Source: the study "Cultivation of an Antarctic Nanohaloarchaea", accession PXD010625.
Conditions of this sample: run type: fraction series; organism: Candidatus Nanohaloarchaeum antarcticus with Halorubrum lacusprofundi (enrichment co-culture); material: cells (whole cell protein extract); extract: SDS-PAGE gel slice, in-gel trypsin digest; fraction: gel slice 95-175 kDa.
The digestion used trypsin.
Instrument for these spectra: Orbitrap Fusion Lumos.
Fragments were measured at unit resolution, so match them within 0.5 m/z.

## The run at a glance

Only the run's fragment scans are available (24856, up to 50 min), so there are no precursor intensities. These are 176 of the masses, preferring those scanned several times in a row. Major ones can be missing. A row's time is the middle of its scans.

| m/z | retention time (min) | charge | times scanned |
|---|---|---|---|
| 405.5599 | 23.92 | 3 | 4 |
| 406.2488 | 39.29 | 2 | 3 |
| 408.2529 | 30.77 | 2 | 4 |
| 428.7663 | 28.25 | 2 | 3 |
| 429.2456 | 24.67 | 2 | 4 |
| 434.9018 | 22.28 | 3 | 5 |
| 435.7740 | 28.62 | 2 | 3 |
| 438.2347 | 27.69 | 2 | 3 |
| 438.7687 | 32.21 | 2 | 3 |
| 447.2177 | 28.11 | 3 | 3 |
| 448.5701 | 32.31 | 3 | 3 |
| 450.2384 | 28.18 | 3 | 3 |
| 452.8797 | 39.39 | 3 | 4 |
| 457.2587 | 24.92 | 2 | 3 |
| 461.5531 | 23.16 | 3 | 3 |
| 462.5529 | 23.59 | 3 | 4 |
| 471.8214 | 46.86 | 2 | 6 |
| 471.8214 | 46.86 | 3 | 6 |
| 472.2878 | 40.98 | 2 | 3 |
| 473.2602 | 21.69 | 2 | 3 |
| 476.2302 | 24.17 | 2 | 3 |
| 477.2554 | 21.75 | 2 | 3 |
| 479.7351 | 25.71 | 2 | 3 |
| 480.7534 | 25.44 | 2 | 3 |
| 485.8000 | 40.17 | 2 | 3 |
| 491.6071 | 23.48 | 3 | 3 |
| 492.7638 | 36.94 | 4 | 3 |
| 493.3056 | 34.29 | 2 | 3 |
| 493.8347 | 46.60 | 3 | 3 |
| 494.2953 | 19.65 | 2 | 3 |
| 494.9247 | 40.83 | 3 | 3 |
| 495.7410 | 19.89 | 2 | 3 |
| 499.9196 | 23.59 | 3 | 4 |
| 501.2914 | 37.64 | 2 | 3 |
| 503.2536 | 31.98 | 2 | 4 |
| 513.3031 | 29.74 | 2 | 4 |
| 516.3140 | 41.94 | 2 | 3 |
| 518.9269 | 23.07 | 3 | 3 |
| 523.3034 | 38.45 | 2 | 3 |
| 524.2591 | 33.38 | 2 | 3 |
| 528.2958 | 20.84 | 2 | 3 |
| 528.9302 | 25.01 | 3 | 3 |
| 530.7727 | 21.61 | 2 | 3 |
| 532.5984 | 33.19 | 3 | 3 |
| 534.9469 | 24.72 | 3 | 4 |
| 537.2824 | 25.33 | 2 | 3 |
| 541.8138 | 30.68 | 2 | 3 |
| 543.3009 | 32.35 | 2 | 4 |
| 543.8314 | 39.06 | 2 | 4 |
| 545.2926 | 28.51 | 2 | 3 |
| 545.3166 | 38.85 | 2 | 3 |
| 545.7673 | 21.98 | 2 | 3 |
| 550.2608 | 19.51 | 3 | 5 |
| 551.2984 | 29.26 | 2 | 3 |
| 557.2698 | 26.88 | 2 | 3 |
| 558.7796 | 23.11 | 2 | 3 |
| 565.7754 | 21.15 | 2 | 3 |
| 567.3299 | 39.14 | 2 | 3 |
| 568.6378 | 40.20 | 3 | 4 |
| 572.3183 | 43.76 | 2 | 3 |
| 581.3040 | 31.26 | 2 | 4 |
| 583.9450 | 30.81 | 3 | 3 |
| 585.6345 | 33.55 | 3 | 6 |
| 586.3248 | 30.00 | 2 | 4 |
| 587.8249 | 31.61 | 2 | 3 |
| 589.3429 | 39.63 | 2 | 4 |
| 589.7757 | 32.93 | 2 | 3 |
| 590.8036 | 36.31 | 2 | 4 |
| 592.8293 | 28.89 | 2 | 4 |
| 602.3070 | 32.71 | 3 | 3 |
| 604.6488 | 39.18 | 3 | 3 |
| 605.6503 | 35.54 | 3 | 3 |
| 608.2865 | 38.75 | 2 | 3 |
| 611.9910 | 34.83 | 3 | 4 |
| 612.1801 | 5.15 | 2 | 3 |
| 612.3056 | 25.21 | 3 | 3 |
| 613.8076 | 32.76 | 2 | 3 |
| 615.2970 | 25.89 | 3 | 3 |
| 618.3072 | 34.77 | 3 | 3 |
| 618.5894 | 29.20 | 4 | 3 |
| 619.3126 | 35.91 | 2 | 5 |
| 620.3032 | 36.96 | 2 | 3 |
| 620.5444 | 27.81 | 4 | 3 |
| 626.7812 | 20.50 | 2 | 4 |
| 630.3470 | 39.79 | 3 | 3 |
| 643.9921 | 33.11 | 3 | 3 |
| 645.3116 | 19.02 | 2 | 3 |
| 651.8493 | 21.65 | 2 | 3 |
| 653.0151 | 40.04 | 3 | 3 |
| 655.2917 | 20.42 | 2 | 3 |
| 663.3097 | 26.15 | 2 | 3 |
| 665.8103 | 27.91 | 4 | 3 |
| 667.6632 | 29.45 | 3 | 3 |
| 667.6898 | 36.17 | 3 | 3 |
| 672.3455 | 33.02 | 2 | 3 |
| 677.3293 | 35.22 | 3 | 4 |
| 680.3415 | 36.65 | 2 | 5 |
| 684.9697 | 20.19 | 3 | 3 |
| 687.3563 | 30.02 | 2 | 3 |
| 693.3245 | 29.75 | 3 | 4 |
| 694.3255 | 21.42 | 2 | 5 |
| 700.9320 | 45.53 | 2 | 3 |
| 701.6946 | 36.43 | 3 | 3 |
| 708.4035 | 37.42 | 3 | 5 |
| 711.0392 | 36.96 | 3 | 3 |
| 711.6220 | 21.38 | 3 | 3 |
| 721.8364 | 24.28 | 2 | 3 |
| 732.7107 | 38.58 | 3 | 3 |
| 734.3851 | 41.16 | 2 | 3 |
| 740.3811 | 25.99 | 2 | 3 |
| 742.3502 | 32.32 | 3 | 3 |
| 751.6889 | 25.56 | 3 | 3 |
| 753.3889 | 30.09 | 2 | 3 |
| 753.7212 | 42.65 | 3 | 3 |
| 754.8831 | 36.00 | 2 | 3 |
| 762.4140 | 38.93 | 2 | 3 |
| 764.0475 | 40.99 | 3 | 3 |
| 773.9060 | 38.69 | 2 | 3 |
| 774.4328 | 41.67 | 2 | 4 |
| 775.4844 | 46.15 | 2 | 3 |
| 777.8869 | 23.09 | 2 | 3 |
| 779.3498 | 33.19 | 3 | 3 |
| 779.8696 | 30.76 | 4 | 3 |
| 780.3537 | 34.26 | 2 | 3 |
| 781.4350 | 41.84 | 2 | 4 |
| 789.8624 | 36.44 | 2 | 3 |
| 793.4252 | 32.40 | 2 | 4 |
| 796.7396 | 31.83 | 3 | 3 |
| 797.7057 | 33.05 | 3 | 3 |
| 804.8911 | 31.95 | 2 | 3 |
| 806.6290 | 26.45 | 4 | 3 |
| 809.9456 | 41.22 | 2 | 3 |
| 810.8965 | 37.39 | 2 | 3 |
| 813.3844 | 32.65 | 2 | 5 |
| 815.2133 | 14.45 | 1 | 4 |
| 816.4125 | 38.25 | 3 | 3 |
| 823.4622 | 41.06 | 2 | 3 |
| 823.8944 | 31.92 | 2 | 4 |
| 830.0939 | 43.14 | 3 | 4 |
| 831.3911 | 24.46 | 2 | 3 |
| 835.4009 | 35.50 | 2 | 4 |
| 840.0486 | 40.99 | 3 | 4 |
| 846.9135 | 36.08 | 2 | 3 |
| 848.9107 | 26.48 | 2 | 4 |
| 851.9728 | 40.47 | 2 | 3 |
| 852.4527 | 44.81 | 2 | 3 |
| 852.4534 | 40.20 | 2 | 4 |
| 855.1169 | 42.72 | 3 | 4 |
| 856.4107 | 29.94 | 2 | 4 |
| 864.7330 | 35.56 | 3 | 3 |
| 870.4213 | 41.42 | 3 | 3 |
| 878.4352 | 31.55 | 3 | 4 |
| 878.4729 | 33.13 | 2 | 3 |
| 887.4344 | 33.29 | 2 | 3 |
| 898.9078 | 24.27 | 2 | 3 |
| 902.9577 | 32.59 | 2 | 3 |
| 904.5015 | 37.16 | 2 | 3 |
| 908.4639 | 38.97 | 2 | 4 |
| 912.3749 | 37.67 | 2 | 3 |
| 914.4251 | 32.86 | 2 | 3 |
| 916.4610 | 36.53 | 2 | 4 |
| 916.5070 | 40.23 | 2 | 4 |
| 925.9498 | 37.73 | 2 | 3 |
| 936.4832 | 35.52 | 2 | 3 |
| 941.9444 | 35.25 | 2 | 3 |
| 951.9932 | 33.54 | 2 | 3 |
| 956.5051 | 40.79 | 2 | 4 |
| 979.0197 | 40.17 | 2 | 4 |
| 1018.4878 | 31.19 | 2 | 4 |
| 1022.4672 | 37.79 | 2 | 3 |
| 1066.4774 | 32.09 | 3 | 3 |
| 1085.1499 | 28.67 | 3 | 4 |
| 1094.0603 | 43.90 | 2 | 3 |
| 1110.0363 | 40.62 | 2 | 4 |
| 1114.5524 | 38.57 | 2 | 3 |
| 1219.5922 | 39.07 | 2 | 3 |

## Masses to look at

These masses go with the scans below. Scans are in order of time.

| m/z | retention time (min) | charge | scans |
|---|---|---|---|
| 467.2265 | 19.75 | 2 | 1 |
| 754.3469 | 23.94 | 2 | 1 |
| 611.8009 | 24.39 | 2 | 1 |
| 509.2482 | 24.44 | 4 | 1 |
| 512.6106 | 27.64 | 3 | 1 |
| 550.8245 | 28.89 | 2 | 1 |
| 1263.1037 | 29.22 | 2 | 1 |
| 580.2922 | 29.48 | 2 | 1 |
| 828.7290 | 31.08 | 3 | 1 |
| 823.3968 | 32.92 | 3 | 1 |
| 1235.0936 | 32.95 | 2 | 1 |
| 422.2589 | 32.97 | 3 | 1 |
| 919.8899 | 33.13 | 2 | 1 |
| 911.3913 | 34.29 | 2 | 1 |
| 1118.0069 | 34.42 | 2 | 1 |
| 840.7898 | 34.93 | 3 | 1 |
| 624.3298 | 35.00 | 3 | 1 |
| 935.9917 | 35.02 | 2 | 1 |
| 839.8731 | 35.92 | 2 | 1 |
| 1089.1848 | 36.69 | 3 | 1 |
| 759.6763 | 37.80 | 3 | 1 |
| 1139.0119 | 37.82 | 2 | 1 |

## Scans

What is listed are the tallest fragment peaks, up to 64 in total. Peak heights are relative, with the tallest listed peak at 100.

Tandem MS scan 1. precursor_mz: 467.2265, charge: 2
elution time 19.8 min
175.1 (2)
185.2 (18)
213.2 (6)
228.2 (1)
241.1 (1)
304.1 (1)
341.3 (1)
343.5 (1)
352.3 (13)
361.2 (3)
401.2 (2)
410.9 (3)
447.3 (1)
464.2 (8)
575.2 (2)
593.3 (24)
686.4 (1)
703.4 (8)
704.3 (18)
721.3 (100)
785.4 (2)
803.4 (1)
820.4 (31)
Interpretation: IVQEC(+57.02)ER [very strong, 99%]
Peak labels: y1 = 175.1 | y2 = 304.1 | y3 = 464.2 | y4 = 593.3 | y5 = 721.3 | y5^2 = 361.2 | y6 = 820.4 | y6^2 = 410.9 | b2 = 213.2 | b3 = 341.3 | y4-H2O = 575.2 | y5-H2O = 703.4 | y5-NH3 = 704.3 | y5-H2O^2 = 352.3 | a2 = 185.2

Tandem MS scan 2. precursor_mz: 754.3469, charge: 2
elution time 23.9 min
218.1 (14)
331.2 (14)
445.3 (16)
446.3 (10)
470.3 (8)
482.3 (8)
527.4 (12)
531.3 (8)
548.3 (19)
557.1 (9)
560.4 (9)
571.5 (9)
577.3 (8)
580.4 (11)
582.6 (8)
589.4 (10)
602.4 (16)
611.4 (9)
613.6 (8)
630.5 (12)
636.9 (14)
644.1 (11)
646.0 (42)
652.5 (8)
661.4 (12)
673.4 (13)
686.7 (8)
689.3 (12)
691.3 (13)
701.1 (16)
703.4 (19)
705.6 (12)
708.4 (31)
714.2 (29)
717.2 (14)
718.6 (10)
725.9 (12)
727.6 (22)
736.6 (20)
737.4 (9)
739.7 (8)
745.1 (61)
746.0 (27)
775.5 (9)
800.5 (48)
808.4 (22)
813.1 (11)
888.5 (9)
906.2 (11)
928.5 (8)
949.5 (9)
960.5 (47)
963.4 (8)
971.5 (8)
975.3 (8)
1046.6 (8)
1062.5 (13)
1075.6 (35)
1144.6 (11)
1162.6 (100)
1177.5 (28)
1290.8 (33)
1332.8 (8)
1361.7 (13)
Interpretation: GC(+57.02)KSDC(+57.02)PTGVDLAK [very strong, 99%]
Peak labels: y3 = 331.2 | y4 = 446.3 | y6 = 602.4 | y7 = 703.4 | y8 = 800.5 | y9 = 960.5 | y10 = 1075.6 | y11 = 1162.6 | y12 = 1290.8 | y13^2 = 725.9 | b5 = 548.3 | b6 = 708.4 | b9 = 963.4 | b10 = 1062.5 | b11 = 1177.5 | b11^2 = 589.4 | b13 = 1361.7 | y5-H2O = 527.4 | y11-H2O = 1144.6 | b5-NH3 = 531.3 | b6-NH3 = 691.3 | b2 or y2 = 218.1 | y12^2 or b12^2 = 646.0 | precursor-H2O^2 = 745.1

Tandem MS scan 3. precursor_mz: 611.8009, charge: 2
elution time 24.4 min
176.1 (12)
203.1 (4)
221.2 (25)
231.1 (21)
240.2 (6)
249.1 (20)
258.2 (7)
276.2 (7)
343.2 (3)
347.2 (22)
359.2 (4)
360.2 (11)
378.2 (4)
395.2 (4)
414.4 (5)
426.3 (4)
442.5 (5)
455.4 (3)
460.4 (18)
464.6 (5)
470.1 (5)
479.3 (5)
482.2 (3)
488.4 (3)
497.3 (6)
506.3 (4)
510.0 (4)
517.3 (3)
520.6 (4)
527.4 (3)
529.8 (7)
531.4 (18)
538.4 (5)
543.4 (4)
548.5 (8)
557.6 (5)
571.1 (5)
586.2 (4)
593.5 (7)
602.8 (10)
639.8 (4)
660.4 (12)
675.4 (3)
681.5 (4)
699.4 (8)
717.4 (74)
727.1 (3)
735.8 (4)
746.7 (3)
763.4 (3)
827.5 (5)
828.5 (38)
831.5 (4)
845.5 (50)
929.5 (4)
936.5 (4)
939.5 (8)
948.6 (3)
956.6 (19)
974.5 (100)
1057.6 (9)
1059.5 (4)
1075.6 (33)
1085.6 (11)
Interpretation: FTEQGEAIAEK [very strong, 99%]
Peak labels: y2 = 276.2 | y3 = 347.2 | y4 = 460.4 | y5 = 531.4 | y6 = 660.4 | y7 = 717.4 | y8 = 845.5 | y9 = 974.5 | y10 = 1075.6 | y10^2 = 538.4 | b2 = 249.1 | b3 = 378.2 | b4 = 506.3 | b7 = 763.4 | y2-H2O = 258.2 | y7-H2O = 699.4 | y8-H2O = 827.5 | y8-NH3 = 828.5 | y9-H2O = 956.6 | y10-H2O = 1057.6 | b2-H2O = 231.1 | b3-H2O = 360.2 | b9-H2O = 929.5 | b10-NH3 = 1059.5 | a2 = 221.2 | precursor-H2O^2 = 602.8

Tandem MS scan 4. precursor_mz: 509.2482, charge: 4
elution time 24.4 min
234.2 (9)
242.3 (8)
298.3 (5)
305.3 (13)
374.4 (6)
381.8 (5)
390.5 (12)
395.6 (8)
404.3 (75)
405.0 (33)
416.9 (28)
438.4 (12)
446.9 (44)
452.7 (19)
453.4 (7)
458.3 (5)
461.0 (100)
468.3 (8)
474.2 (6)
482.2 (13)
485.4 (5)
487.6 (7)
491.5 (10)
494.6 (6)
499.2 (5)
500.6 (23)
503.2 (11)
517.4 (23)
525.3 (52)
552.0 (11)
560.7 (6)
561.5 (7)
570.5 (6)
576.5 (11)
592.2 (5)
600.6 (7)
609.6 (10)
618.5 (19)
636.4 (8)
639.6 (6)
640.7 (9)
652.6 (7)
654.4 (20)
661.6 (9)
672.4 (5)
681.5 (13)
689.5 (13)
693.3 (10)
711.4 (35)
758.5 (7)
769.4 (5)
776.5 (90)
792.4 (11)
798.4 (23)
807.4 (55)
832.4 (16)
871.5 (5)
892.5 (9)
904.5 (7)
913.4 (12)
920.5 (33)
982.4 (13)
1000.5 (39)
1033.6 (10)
Interpretation: unassigned

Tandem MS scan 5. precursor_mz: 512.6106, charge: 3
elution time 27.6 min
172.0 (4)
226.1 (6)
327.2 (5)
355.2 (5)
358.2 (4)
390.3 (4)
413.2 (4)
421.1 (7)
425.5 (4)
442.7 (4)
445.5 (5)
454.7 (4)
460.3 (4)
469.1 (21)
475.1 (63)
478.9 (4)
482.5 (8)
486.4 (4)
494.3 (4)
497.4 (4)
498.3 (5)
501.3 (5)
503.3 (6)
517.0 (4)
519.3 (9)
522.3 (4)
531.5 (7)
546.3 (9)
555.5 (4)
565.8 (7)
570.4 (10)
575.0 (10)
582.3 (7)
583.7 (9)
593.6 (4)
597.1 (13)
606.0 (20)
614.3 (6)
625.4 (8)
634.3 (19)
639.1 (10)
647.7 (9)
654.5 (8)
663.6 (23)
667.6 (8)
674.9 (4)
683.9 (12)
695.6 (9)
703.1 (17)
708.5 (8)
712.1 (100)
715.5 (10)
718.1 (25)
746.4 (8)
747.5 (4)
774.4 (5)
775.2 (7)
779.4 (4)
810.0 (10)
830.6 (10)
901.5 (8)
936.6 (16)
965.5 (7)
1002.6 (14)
Interpretation: IPDAHTADALIRDK [very strong, 99%]
Peak labels: y4 = 531.5 | y6 = 715.5 | y7 = 830.6 | y8 = 901.5 | y9 = 1002.6 | y10^2 = 570.4 | y11^2 = 606.0 | y12^2 = 663.6 | y13^2 = 712.1 | y13^3 = 475.1 | b10^2 = 503.3 | b13^2 = 695.6 | y11-H2O^2 = 597.1 | y12-H2O^2 = 654.5 | y13-H2O^2 = 703.1

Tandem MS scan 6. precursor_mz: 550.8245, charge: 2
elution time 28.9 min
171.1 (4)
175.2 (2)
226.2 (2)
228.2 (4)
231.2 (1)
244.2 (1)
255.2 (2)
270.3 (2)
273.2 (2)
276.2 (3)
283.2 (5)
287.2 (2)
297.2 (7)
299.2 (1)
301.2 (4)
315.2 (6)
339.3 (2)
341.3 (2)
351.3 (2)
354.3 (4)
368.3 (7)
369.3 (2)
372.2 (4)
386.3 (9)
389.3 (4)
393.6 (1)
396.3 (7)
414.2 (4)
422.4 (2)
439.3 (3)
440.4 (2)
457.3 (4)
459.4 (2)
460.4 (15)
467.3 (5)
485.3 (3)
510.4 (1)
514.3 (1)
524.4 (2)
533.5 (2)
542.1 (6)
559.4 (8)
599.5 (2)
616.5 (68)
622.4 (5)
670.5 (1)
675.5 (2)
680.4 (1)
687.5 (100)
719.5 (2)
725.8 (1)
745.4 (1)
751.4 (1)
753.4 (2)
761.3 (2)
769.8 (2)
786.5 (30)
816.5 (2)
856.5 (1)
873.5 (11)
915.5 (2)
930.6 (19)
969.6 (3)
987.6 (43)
Interpretation: LGGSVAGVAITR [very strong, 99%]
Peak labels: y1 = 175.2 | y2 = 276.2 | y3 = 389.3 | y4 = 460.4 | y5 = 559.4 | y6 = 616.5 | y7 = 687.5 | y8 = 786.5 | y9 = 873.5 | y10 = 930.6 | y11 = 987.6 | b2 = 171.1 | b3 = 228.2 | b4 = 315.2 | b5 = 414.2 | b6 = 485.3 | y3-NH3 = 372.2 | y11-H2O = 969.6 | b4-H2O = 297.2 | b5-H2O = 396.3 | b6-H2O = 467.3 | b7-H2O = 524.4 | a5 = 386.3

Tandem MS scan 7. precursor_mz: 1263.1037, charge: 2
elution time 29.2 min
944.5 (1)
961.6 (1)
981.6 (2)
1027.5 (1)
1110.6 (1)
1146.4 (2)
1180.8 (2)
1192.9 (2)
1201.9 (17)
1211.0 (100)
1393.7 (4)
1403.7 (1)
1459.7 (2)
Interpretation: EISSRLEEM(+57.02)PGEEGYPAYLAAR [very weak, 15%] / (+57.02)-EISSRLEEMPGEEGYPAYLAAR [very weak, 10%]
The doubt is over which residue is modified.
Peak labels (top candidate): y9 = 981.6 | y10 = 1110.6 | y13 = 1393.7 | a10 = 1201.9

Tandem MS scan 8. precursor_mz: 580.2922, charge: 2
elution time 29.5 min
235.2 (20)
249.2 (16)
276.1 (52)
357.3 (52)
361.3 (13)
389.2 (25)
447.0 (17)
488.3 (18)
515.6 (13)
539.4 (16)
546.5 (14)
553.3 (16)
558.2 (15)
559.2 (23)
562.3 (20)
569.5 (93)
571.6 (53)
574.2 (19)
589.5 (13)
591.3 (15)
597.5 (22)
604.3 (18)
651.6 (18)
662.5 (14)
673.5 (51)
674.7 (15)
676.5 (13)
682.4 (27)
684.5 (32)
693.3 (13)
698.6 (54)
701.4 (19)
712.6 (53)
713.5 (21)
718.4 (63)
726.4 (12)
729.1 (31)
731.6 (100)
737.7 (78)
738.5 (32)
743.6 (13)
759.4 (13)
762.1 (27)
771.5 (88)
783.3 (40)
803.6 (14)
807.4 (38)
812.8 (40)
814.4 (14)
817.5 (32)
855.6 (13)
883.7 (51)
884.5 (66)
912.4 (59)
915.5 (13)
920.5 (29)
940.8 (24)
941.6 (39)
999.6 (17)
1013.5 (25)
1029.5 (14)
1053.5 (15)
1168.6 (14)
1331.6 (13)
Interpretation: C(+57.02)DISDPAIIR [strong, 90%]
Peak labels: y5 = 569.5 | y6 = 684.5 | y7 = 771.5 | y8 = 884.5 | y9 = 999.6 | b2 = 276.1 | b3 = 389.2 | b5 = 591.3 | b7 = 759.4 | a3 = 361.3 | precursor-H2O^2 = 571.6

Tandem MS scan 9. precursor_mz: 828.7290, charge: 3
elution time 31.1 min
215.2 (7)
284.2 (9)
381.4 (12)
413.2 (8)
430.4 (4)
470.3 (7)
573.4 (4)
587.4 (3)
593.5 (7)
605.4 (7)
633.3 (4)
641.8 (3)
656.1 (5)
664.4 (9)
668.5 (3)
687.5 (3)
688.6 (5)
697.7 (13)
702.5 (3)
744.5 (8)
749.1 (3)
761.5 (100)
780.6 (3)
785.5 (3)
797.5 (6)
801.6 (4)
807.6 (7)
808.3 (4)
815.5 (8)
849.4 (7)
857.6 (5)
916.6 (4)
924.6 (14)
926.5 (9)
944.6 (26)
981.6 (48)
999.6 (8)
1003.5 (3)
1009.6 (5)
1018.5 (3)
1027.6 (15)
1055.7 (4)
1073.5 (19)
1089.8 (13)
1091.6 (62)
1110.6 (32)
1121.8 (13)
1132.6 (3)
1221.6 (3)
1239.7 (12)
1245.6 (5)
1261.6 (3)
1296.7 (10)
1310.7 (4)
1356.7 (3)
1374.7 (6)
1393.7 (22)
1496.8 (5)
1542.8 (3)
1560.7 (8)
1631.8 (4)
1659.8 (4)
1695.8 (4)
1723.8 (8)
Interpretation: EISSRLEEM(+15.99)PGEEGYPAYLAAR [very strong, 99%]
Peak labels: y4 = 430.4 | y5 = 593.5 | y6 = 664.4 | y7 = 761.5 | y7^2 = 381.4 | y8 = 924.6 | y9 = 981.6 | y10 = 1110.6 | y11 = 1239.7 | y12 = 1296.7 | y13 = 1393.7 | y13^2 = 697.7 | y20^2 = 1121.8 | b5 = 573.4 | b7 = 815.5 | b8 = 944.6 | b9 = 1091.6 | b11 = 1245.6 | b12 = 1374.7 | b14 = 1560.7 | b15 = 1723.8 | y4-NH3 = 413.2 | y7-NH3 = 744.5 | y11-H2O = 1221.6 | b6-H2O = 668.5 | b7-H2O = 797.5 | b8-H2O = 926.5 | b9-H2O = 1073.5 | b12-H2O = 1356.7 | b14-H2O = 1542.8 | a2 = 215.2 | a8 = 916.6

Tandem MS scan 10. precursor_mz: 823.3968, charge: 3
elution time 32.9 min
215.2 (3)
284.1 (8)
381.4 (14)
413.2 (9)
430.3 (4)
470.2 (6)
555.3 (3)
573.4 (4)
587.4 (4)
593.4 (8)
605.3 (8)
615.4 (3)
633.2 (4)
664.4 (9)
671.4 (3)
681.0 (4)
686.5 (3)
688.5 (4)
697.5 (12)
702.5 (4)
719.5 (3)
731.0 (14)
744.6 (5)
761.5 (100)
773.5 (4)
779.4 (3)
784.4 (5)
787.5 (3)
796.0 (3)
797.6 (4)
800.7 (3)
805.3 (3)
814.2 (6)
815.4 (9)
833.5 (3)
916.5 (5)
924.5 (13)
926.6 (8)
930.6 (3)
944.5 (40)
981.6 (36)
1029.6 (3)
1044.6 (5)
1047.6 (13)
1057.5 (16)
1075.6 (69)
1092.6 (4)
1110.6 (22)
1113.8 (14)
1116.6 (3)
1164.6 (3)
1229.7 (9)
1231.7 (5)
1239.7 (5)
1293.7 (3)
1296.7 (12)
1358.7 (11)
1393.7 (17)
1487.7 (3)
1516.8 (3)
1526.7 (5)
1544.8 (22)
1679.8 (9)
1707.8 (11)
Against scan 9, the neutral mass is about 16.00 Da lighter. The peaks in common include scan 9's y7^2, y8, y9, y10, y11, y12, y13 and y13^2. Shifted by that mass: scan 9's b9 to 1075.6, b11 to 1229.7, b12 to 1358.7, b14 to 1544.8, b15 to 1707.8.
Interpretation: EISSRLEEMPGEEGYPAYLAAR [very strong, 99%]
Peak labels: y4 = 430.3 | y5 = 593.4 | y6 = 664.4 | y7 = 761.5 | y7^2 = 381.4 | y8 = 924.5 | y9 = 981.6 | y10 = 1110.6 | y11 = 1239.7 | y12 = 1296.7 | y13 = 1393.7 | y13^2 = 697.5 | y20^2 = 1113.8 | b5 = 573.4 | b6 = 686.5 | b7 = 815.4 | b8 = 944.5 | b9 = 1075.6 | b11 = 1229.7 | b11^2 = 615.4 | b12 = 1358.7 | b13 = 1487.7 | b14 = 1544.8 | b15 = 1707.8 | y4-NH3 = 413.2 | y10-H2O = 1092.6 | y13-H2O^2 = 688.5 | b5-H2O = 555.3 | b7-H2O = 797.6 | b8-H2O = 926.6 | b9-H2O = 1057.5 | b14-H2O = 1526.7 | a2 = 215.2 | a7 = 787.5 | a8 = 916.5 | a9 = 1047.6 | a15 = 1679.8

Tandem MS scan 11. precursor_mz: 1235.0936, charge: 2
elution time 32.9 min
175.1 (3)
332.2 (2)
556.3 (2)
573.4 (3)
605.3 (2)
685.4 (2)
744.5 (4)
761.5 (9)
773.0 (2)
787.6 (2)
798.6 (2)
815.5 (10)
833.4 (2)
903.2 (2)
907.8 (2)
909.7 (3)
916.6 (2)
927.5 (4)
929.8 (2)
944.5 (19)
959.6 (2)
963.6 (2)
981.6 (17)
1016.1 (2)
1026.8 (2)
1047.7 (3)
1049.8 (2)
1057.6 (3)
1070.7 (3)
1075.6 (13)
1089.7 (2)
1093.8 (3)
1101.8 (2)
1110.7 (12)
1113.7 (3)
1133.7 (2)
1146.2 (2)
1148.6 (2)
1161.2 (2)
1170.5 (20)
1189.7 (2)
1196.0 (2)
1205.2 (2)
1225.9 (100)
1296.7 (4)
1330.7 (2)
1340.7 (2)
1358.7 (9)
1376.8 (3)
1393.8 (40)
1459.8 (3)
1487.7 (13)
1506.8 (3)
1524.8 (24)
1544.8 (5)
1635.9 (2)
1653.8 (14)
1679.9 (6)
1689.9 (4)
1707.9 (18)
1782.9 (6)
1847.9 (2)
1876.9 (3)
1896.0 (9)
Interpretation: EISSRLEEMPGEEGYPAYLAAR picked at isotope +1 [very strong, 99%]
Peak labels: y1 = 175.1 | y7 = 761.5 | y9 = 981.6 | y10 = 1110.7 | y12 = 1296.7 | y13 = 1393.8 | y14 = 1524.8 | y15 = 1653.8 | y16 = 1782.9 | y17 = 1896.0 | y18^2 = 1026.8 | y20^2 = 1113.7 | y21^2 = 1170.5 | b5 = 573.4 | b7 = 815.5 | b8 = 944.5 | b9 = 1075.6 | b12 = 1358.7 | b13 = 1487.7 | b14 = 1544.8 | b15 = 1707.9 | y9-H2O = 963.6 | y13-NH3 = 1376.8 | y14-H2O = 1506.8 | y15-H2O = 1635.9 | b8-NH3 = 927.5 | b9-H2O = 1057.6 | b12-H2O = 1340.7 | b15-H2O = 1689.9 | a8 = 916.6 | a9 = 1047.7 | a13 = 1459.8 | a15 = 1679.9 | precursor-H2O^2 = 1225.9

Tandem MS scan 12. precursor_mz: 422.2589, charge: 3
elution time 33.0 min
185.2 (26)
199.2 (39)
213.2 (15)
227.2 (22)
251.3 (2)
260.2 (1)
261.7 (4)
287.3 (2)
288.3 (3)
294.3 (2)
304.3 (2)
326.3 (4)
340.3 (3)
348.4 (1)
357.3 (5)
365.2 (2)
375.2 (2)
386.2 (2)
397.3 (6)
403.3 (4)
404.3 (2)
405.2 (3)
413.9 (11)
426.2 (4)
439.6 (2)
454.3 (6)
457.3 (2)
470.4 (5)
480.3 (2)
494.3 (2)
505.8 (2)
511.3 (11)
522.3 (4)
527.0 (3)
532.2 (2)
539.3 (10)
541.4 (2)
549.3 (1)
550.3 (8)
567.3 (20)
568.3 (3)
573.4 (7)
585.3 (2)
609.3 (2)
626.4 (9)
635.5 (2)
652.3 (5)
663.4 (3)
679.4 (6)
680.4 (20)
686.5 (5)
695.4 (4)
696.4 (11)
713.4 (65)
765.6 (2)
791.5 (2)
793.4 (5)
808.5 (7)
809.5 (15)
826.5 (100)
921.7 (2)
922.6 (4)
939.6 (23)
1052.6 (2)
Interpretation: VLLILSDNHLK [very strong, 99%]
Peak labels: y3 = 397.3 | y3^2 = 199.2 | y4 = 511.3 | y5 = 626.4 | y6 = 713.4 | y6^2 = 357.3 | y7 = 826.5 | y7^2 = 413.9 | y8 = 939.6 | y8^2 = 470.4 | y9 = 1052.6 | y9^2 = 527.0 | b2 = 213.2 | b3 = 326.3 | y5-NH3 = 609.3 | y6-H2O = 695.4 | y6-NH3 = 696.4 | y7-H2O = 808.5 | y7-NH3 = 809.5 | a2 = 185.2

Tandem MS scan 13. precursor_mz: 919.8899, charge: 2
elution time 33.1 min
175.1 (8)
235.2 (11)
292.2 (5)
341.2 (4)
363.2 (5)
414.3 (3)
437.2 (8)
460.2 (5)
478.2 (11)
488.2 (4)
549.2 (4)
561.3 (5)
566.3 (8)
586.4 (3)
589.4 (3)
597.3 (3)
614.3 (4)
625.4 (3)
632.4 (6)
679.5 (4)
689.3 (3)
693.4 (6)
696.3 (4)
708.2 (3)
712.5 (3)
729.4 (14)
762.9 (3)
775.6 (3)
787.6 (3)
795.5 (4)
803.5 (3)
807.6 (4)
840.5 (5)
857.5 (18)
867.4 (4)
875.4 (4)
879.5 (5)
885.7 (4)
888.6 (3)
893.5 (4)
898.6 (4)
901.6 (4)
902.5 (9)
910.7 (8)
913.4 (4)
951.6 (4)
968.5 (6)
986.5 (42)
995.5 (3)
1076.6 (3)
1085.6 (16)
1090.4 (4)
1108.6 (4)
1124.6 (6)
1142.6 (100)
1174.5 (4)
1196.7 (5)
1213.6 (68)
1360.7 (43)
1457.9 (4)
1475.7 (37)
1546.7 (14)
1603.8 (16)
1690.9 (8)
Interpretation: M(+15.99)SGADFAGVEQYEFDR picked at isotope +1 [very strong, 99%]
Peak labels: y1 = 175.1 | y3 = 437.2 | y4 = 566.3 | y5 = 729.4 | y6 = 857.5 | y7 = 986.5 | y8 = 1085.6 | y9 = 1142.6 | y10 = 1213.6 | y11 = 1360.7 | y12 = 1475.7 | y13 = 1546.7 | y14 = 1603.8 | y15 = 1690.9 | b2 = 235.2 | b3 = 292.2 | b4 = 363.2 | b5 = 478.2 | b6 = 625.4 | b7 = 696.3 | y4-NH3 = 549.2 | y6-NH3 = 840.5 | y7-H2O = 968.5 | y9-H2O = 1124.6 | y10-NH3 = 1196.7 | b5-H2O = 460.2 | a6 = 597.3

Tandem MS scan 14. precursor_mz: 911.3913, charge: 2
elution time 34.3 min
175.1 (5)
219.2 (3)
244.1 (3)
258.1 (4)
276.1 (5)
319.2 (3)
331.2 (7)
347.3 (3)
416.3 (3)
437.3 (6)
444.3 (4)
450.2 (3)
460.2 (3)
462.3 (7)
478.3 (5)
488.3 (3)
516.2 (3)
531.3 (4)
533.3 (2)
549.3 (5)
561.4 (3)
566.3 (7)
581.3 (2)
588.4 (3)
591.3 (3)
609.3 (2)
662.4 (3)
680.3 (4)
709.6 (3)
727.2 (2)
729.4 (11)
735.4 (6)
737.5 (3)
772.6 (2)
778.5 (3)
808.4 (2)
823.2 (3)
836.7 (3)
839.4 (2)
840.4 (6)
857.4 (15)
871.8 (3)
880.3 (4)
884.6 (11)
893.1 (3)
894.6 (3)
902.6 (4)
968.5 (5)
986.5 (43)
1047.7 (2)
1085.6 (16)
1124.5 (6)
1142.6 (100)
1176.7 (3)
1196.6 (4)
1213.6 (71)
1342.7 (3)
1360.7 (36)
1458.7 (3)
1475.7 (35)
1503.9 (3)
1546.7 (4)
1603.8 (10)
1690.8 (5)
Interpretation: MSGADFAGVEQYEFDR [very strong, 99%]
Peak labels: y1 = 175.1 | y3 = 437.3 | y4 = 566.3 | y5 = 729.4 | y6 = 857.4 | y7 = 986.5 | y8 = 1085.6 | y9 = 1142.6 | y10 = 1213.6 | y11 = 1360.7 | y12 = 1475.7 | y13 = 1546.7 | y14 = 1603.8 | y15 = 1690.8 | b2 = 219.2 | b3 = 276.1 | b4 = 347.3 | b5 = 462.3 | b6 = 609.3 | b7 = 680.3 | y4-NH3 = 549.3 | y6-H2O = 839.4 | y6-NH3 = 840.4 | y7-H2O = 968.5 | y9-H2O = 1124.5 | y10-NH3 = 1196.6 | y11-H2O = 1342.7 | y12-NH3 = 1458.7 | b3-H2O = 258.1 | b5-H2O = 444.3 | b6-H2O = 591.3 | b7-H2O = 662.4 | a4 = 319.2 | a6 = 581.3 | a9 = 808.4 | precursor-H2O^2 = 902.6

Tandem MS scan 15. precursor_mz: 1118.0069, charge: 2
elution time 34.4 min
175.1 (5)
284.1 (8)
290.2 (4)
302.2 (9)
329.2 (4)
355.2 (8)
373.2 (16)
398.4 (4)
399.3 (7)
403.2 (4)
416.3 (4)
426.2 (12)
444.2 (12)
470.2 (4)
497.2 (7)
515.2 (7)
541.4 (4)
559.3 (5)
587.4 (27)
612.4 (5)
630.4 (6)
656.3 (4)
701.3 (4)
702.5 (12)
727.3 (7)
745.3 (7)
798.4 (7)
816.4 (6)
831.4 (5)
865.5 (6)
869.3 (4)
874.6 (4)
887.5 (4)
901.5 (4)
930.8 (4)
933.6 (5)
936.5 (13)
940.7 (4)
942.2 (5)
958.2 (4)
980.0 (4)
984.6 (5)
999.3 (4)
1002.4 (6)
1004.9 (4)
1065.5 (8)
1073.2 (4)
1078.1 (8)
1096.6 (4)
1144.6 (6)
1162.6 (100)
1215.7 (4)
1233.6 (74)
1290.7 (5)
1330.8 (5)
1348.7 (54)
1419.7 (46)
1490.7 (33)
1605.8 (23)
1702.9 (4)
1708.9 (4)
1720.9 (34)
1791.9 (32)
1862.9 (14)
Interpretation: ATEAAADDAADAPEAYDALLDR [very strong, 99%]
Peak labels: y1 = 175.1 | y2 = 290.2 | y3 = 403.2 | y5 = 587.4 | y6 = 702.5 | y7 = 865.5 | y8 = 936.5 | y9 = 1065.5 | y10 = 1162.6 | y11 = 1233.6 | y12 = 1348.7 | y13 = 1419.7 | y14 = 1490.7 | y15 = 1605.8 | y16 = 1720.9 | y17 = 1791.9 | y18 = 1862.9 | b3 = 302.2 | b4 = 373.2 | b5 = 444.2 | b6 = 515.2 | b7 = 630.4 | b8 = 745.3 | b9 = 816.4 | b10 = 887.5 | b11 = 1002.4 | y10-H2O = 1144.6 | y11-H2O = 1215.7 | y12-H2O = 1330.8 | y13-H2O^2 = 701.3 | y16-H2O = 1702.9 | b3-H2O = 284.1 | b4-H2O = 355.2 | b5-H2O = 426.2 | b6-H2O = 497.2 | b7-H2O = 612.4 | b8-H2O = 727.3 | b9-H2O = 798.4 | b10-H2O = 869.3 | b11-H2O = 984.6 | a5 = 416.3

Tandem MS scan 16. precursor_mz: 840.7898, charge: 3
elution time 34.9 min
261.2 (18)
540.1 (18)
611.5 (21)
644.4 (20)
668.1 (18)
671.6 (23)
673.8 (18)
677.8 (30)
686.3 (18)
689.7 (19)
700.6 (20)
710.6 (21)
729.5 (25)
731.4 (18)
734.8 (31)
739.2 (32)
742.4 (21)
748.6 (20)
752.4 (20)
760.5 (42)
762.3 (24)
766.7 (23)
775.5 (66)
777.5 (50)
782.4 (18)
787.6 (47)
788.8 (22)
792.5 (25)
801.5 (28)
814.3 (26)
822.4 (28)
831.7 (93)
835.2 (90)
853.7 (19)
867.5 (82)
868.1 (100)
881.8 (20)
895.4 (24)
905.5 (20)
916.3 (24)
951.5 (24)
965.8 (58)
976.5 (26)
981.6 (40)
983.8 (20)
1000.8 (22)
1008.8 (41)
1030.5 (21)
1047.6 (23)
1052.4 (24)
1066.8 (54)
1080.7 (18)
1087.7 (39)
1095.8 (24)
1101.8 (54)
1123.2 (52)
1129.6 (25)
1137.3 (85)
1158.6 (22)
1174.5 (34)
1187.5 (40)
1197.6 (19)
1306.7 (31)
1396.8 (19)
Interpretation: IFRDIDRFSAIGSALAPVSNAATK [very strong, 99%]
Peak labels: y8 = 787.6 | y12 = 1129.6 | y15^2 = 686.3 | y16^2 = 729.5 | y21^2 = 1052.4 | b2 = 261.2 | b6 = 760.5 | b10^2 = 611.5 | b11^2 = 668.1 | b14^2 = 775.5 | b15^2 = 831.7 | b16^2 = 867.5 | b18^2 = 965.8 | b18^3 = 644.4 | b21^2 = 1101.8 | b21^3 = 734.8 | b22^2 = 1137.3 | b23^2 = 1187.5 | b6-H2O = 742.4 | b17^2 or b7 = 916.3 | precursor-H2O^3 = 835.2

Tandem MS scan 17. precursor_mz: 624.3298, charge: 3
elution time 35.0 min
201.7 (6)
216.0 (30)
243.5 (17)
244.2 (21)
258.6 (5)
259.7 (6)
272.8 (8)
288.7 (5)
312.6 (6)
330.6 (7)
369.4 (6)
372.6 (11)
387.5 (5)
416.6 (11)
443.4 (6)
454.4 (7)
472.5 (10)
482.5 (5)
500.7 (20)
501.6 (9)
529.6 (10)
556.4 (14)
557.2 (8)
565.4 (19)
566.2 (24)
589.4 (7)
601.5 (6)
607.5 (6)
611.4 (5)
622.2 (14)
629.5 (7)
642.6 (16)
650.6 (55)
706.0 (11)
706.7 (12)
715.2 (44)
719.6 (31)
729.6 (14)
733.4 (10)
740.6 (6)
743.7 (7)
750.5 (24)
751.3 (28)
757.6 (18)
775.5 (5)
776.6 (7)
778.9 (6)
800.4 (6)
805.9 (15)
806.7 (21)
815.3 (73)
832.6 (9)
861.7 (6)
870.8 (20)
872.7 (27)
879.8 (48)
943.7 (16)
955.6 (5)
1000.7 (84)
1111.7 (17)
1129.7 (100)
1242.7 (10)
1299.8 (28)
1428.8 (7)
Interpretation: IEEAEGIEGADDLLKLR [very strong, 99%]
Peak labels: y3 = 416.6 | y4 = 529.6 | y5 = 642.6 | y6 = 757.6 | y7 = 872.7 | y8 = 943.7 | y8^2 = 472.5 | y9 = 1000.7 | y10 = 1129.7 | y10^2 = 565.4 | y11 = 1242.7 | y11^2 = 622.2 | y12 = 1299.8 | y12^2 = 650.6 | y13 = 1428.8 | y13^2 = 715.2 | y14^2 = 750.5 | y15^2 = 815.3 | y16^2 = 879.8 | b4 = 443.4 | b6 = 629.5 | y6-NH3 = 740.6 | y10-H2O = 1111.7 | y10-H2O^2 = 556.4 | y13-H2O^2 = 706.0 | b6-H2O = 611.4 | b14-H2O^2 = 719.6

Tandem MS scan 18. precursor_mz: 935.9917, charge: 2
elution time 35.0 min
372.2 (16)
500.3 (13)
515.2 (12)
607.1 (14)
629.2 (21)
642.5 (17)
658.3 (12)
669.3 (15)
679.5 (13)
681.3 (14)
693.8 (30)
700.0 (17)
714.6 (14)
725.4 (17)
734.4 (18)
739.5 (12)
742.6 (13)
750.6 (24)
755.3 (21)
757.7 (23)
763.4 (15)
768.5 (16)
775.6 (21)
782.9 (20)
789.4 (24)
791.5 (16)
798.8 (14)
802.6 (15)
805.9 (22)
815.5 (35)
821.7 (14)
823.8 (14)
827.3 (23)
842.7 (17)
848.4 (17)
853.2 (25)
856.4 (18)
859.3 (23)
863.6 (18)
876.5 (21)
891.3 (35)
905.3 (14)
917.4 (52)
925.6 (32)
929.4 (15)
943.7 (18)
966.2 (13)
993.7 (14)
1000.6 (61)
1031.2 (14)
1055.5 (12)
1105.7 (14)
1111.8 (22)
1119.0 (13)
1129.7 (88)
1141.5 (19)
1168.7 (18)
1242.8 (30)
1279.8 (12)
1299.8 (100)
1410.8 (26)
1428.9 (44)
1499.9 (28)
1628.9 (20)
The same neutral mass as scan 17, at another charge and at about the same time. Shared peaks include scan 17's y6, y8, y9, y10, y11, y12, y13 and y14^2.
Interpretation: IEEAEGIEGADDLLKLR [very strong, 99%]
Peak labels: y5 = 642.5 | y6 = 757.7 | y8 = 943.7 | y9 = 1000.6 | y10 = 1129.7 | y11 = 1242.8 | y12 = 1299.8 | y13 = 1428.9 | y14 = 1499.9 | y14^2 = 750.6 | y15 = 1628.9 | b3 = 372.2 | b6 = 629.2 | b7 = 742.6 | y6-H2O = 739.5

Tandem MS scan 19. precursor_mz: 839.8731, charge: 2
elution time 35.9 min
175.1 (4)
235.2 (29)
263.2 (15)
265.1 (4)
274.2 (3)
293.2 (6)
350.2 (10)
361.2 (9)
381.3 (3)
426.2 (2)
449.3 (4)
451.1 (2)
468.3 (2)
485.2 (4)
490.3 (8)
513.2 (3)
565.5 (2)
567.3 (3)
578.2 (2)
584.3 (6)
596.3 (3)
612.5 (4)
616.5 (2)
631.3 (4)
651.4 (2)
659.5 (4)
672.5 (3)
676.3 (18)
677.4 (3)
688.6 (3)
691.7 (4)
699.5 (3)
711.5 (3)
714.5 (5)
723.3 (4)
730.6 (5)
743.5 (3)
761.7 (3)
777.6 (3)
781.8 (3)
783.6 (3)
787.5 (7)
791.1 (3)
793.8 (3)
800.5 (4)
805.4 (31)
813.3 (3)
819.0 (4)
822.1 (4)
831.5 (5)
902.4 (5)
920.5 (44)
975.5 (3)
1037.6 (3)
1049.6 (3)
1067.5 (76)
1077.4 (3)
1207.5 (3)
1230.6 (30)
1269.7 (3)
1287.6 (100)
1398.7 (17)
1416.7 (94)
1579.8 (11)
Interpretation: VYEGYFDEWESVR [very strong, 99%]
Peak labels: y1 = 175.1 | y2 = 274.2 | y3 = 361.2 | y4 = 490.3 | y5 = 676.3 | y6 = 805.4 | y7 = 920.5 | y8 = 1067.5 | y9 = 1230.6 | y10 = 1287.6 | y11 = 1416.7 | y12 = 1579.8 | b2 = 263.2 | b4 = 449.3 | y6-H2O = 787.5 | y7-H2O = 902.4 | y8-H2O = 1049.6 | y10-H2O = 1269.7 | y11-H2O = 1398.7 | a2 = 235.2 | a5 = 584.3 | a8 = 975.5 | y5 M+1 = 677.4

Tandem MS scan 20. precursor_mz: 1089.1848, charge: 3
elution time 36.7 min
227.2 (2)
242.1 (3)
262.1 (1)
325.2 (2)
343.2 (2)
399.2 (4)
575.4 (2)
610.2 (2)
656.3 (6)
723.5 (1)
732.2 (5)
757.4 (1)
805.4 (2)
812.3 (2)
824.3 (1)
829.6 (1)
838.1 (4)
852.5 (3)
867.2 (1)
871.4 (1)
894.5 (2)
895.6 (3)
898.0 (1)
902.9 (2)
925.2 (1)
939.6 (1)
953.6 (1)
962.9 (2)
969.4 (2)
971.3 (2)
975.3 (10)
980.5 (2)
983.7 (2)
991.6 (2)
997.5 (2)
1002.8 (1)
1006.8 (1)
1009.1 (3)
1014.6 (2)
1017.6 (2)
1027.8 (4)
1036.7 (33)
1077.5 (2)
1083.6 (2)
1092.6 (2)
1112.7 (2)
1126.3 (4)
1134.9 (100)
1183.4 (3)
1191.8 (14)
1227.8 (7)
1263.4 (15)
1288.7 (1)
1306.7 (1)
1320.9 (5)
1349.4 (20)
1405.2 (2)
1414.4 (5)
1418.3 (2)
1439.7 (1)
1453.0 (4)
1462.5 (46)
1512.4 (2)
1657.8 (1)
Interpretation: LGATPEGDAADPVPWNPDRDVTWTEAIESR [very strong, 99%]
Peak labels: y8 = 991.6 | y10 = 1191.8 | y12^2 = 732.2 | y14^2 = 838.1 | y17^2 = 1036.7 | y19^2 = 1134.9 | y21^2 = 1227.8 | y22^2 = 1263.4 | y23^2 = 1320.9 | y24^2 = 1349.4 | y26^2 = 1462.5 | y26^3 = 975.3 | y27^3 = 1009.1 | b3 = 242.1 | b4 = 343.2

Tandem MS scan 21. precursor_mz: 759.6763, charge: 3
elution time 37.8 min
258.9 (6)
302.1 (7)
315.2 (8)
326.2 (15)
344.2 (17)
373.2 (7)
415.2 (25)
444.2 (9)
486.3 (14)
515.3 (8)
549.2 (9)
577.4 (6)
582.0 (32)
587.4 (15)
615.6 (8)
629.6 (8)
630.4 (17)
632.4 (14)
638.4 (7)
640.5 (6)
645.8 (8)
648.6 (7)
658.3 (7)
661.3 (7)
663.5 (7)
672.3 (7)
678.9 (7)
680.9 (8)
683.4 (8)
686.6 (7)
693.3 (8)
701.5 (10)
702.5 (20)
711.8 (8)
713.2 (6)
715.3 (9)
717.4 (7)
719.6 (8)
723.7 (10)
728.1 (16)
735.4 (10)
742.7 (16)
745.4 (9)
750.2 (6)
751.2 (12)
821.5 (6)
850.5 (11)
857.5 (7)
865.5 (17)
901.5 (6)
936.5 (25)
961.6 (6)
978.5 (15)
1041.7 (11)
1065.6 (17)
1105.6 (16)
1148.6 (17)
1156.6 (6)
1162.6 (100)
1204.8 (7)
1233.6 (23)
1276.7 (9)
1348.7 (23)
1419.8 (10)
Against scan 15, the neutral mass is about 42.01 Da heavier. Shared peaks include that scan's y6, y7, y8, y9, y10, y11, y12 and y13. Shifted by that mass: that scan's b3 to 344.2, b4 to 415.2, b5 to 486.3, b7 to 672.3.
Interpretation: (+42.01)-ATEAAADDAADAPEAYDALLDR [very strong, 99%]
Peak labels: y4^2 = 258.9 | y5 = 587.4 | y6 = 702.5 | y7 = 865.5 | y8 = 936.5 | y9 = 1065.6 | y10 = 1162.6 | y10^2 = 582.0 | y11 = 1233.6 | y12 = 1348.7 | y13 = 1419.8 | b3 = 344.2 | b4 = 415.2 | b5 = 486.3 | b7 = 672.3 | y13-H2O^2 = 701.5 | b3-H2O = 326.2 | b12-H2O^2 = 549.2 | a10 = 901.5

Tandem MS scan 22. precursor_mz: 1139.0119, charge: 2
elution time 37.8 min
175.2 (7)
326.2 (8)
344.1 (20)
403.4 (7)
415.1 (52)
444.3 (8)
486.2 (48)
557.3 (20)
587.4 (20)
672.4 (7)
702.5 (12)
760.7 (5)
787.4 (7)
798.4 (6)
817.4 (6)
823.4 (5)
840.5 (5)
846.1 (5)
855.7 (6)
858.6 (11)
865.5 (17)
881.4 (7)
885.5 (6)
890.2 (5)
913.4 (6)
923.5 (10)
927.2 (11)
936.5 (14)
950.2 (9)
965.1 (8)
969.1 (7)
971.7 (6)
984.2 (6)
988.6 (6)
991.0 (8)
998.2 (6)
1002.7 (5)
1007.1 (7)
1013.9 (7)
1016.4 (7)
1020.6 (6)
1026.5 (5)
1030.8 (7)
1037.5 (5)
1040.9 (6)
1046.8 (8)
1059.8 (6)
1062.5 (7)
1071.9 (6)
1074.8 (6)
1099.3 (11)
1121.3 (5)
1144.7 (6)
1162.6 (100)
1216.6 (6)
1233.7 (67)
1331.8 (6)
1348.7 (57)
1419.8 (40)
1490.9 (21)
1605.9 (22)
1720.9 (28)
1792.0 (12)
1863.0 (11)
The same neutral mass as scan 21, at another charge and at about the same time. Shared peaks include scan 21's y5, y6, y7, y8, y10, y11, y12 and y13.
Interpretation: (+42.01)-ATEAAADDAADAPEAYDALLDR [very strong, 99%]
Peak labels: y1 = 175.2 | y3 = 403.4 | y5 = 587.4 | y6 = 702.5 | y7 = 865.5 | y8 = 936.5 | y10 = 1162.6 | y11 = 1233.7 | y12 = 1348.7 | y13 = 1419.8 | y14 = 1490.9 | y15 = 1605.9 | y16 = 1720.9 | y17 = 1792.0 | y18 = 1863.0 | b3 = 344.1 | b4 = 415.1 | b5 = 486.2 | b6 = 557.3 | b7 = 672.4 | b8 = 787.4 | y10-H2O = 1144.7 | y11-NH3 = 1216.6 | y12-NH3 = 1331.8 | b3-H2O = 326.2 | b9-H2O = 840.5 | b11-H2O = 1026.5 | a11 = 1016.4

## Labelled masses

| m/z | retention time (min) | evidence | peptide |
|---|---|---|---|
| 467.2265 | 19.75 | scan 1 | IVQEC(+57.02)ER |
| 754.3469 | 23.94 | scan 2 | GC(+57.02)KSDC(+57.02)PTGVDLAK |
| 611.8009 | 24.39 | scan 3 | FTEQGEAIAEK |
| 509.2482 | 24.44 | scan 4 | unknown |
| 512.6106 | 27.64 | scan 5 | IPDAHTADALIRDK |
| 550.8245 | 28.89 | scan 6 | LGGSVAGVAITR |
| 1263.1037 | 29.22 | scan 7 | EISSRLEEM(+57.02)PGEEGYPAYLAAR (only a guess) |
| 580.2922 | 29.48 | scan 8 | C(+57.02)DISDPAIIR |
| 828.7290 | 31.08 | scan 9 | EISSRLEEM(+15.99)PGEEGYPAYLAAR |
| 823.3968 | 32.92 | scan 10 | EISSRLEEMPGEEGYPAYLAAR |
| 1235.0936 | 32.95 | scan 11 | EISSRLEEMPGEEGYPAYLAAR picked at isotope +1 |
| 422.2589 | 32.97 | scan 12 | VLLILSDNHLK |
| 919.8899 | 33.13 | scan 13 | M(+15.99)SGADFAGVEQYEFDR picked at isotope +1 |
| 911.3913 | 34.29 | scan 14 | MSGADFAGVEQYEFDR |
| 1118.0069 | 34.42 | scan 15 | ATEAAADDAADAPEAYDALLDR |
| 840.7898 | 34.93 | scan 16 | IFRDIDRFSAIGSALAPVSNAATK |
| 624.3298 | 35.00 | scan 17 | IEEAEGIEGADDLLKLR |
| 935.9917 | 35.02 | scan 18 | IEEAEGIEGADDLLKLR |
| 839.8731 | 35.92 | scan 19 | VYEGYFDEWESVR |
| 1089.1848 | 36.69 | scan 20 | LGATPEGDAADPVPWNPDRDVTWTEAIESR |
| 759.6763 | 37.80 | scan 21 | (+42.01)-ATEAAADDAADAPEAYDALLDR |
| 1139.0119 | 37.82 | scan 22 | (+42.01)-ATEAAADDAADAPEAYDALLDR |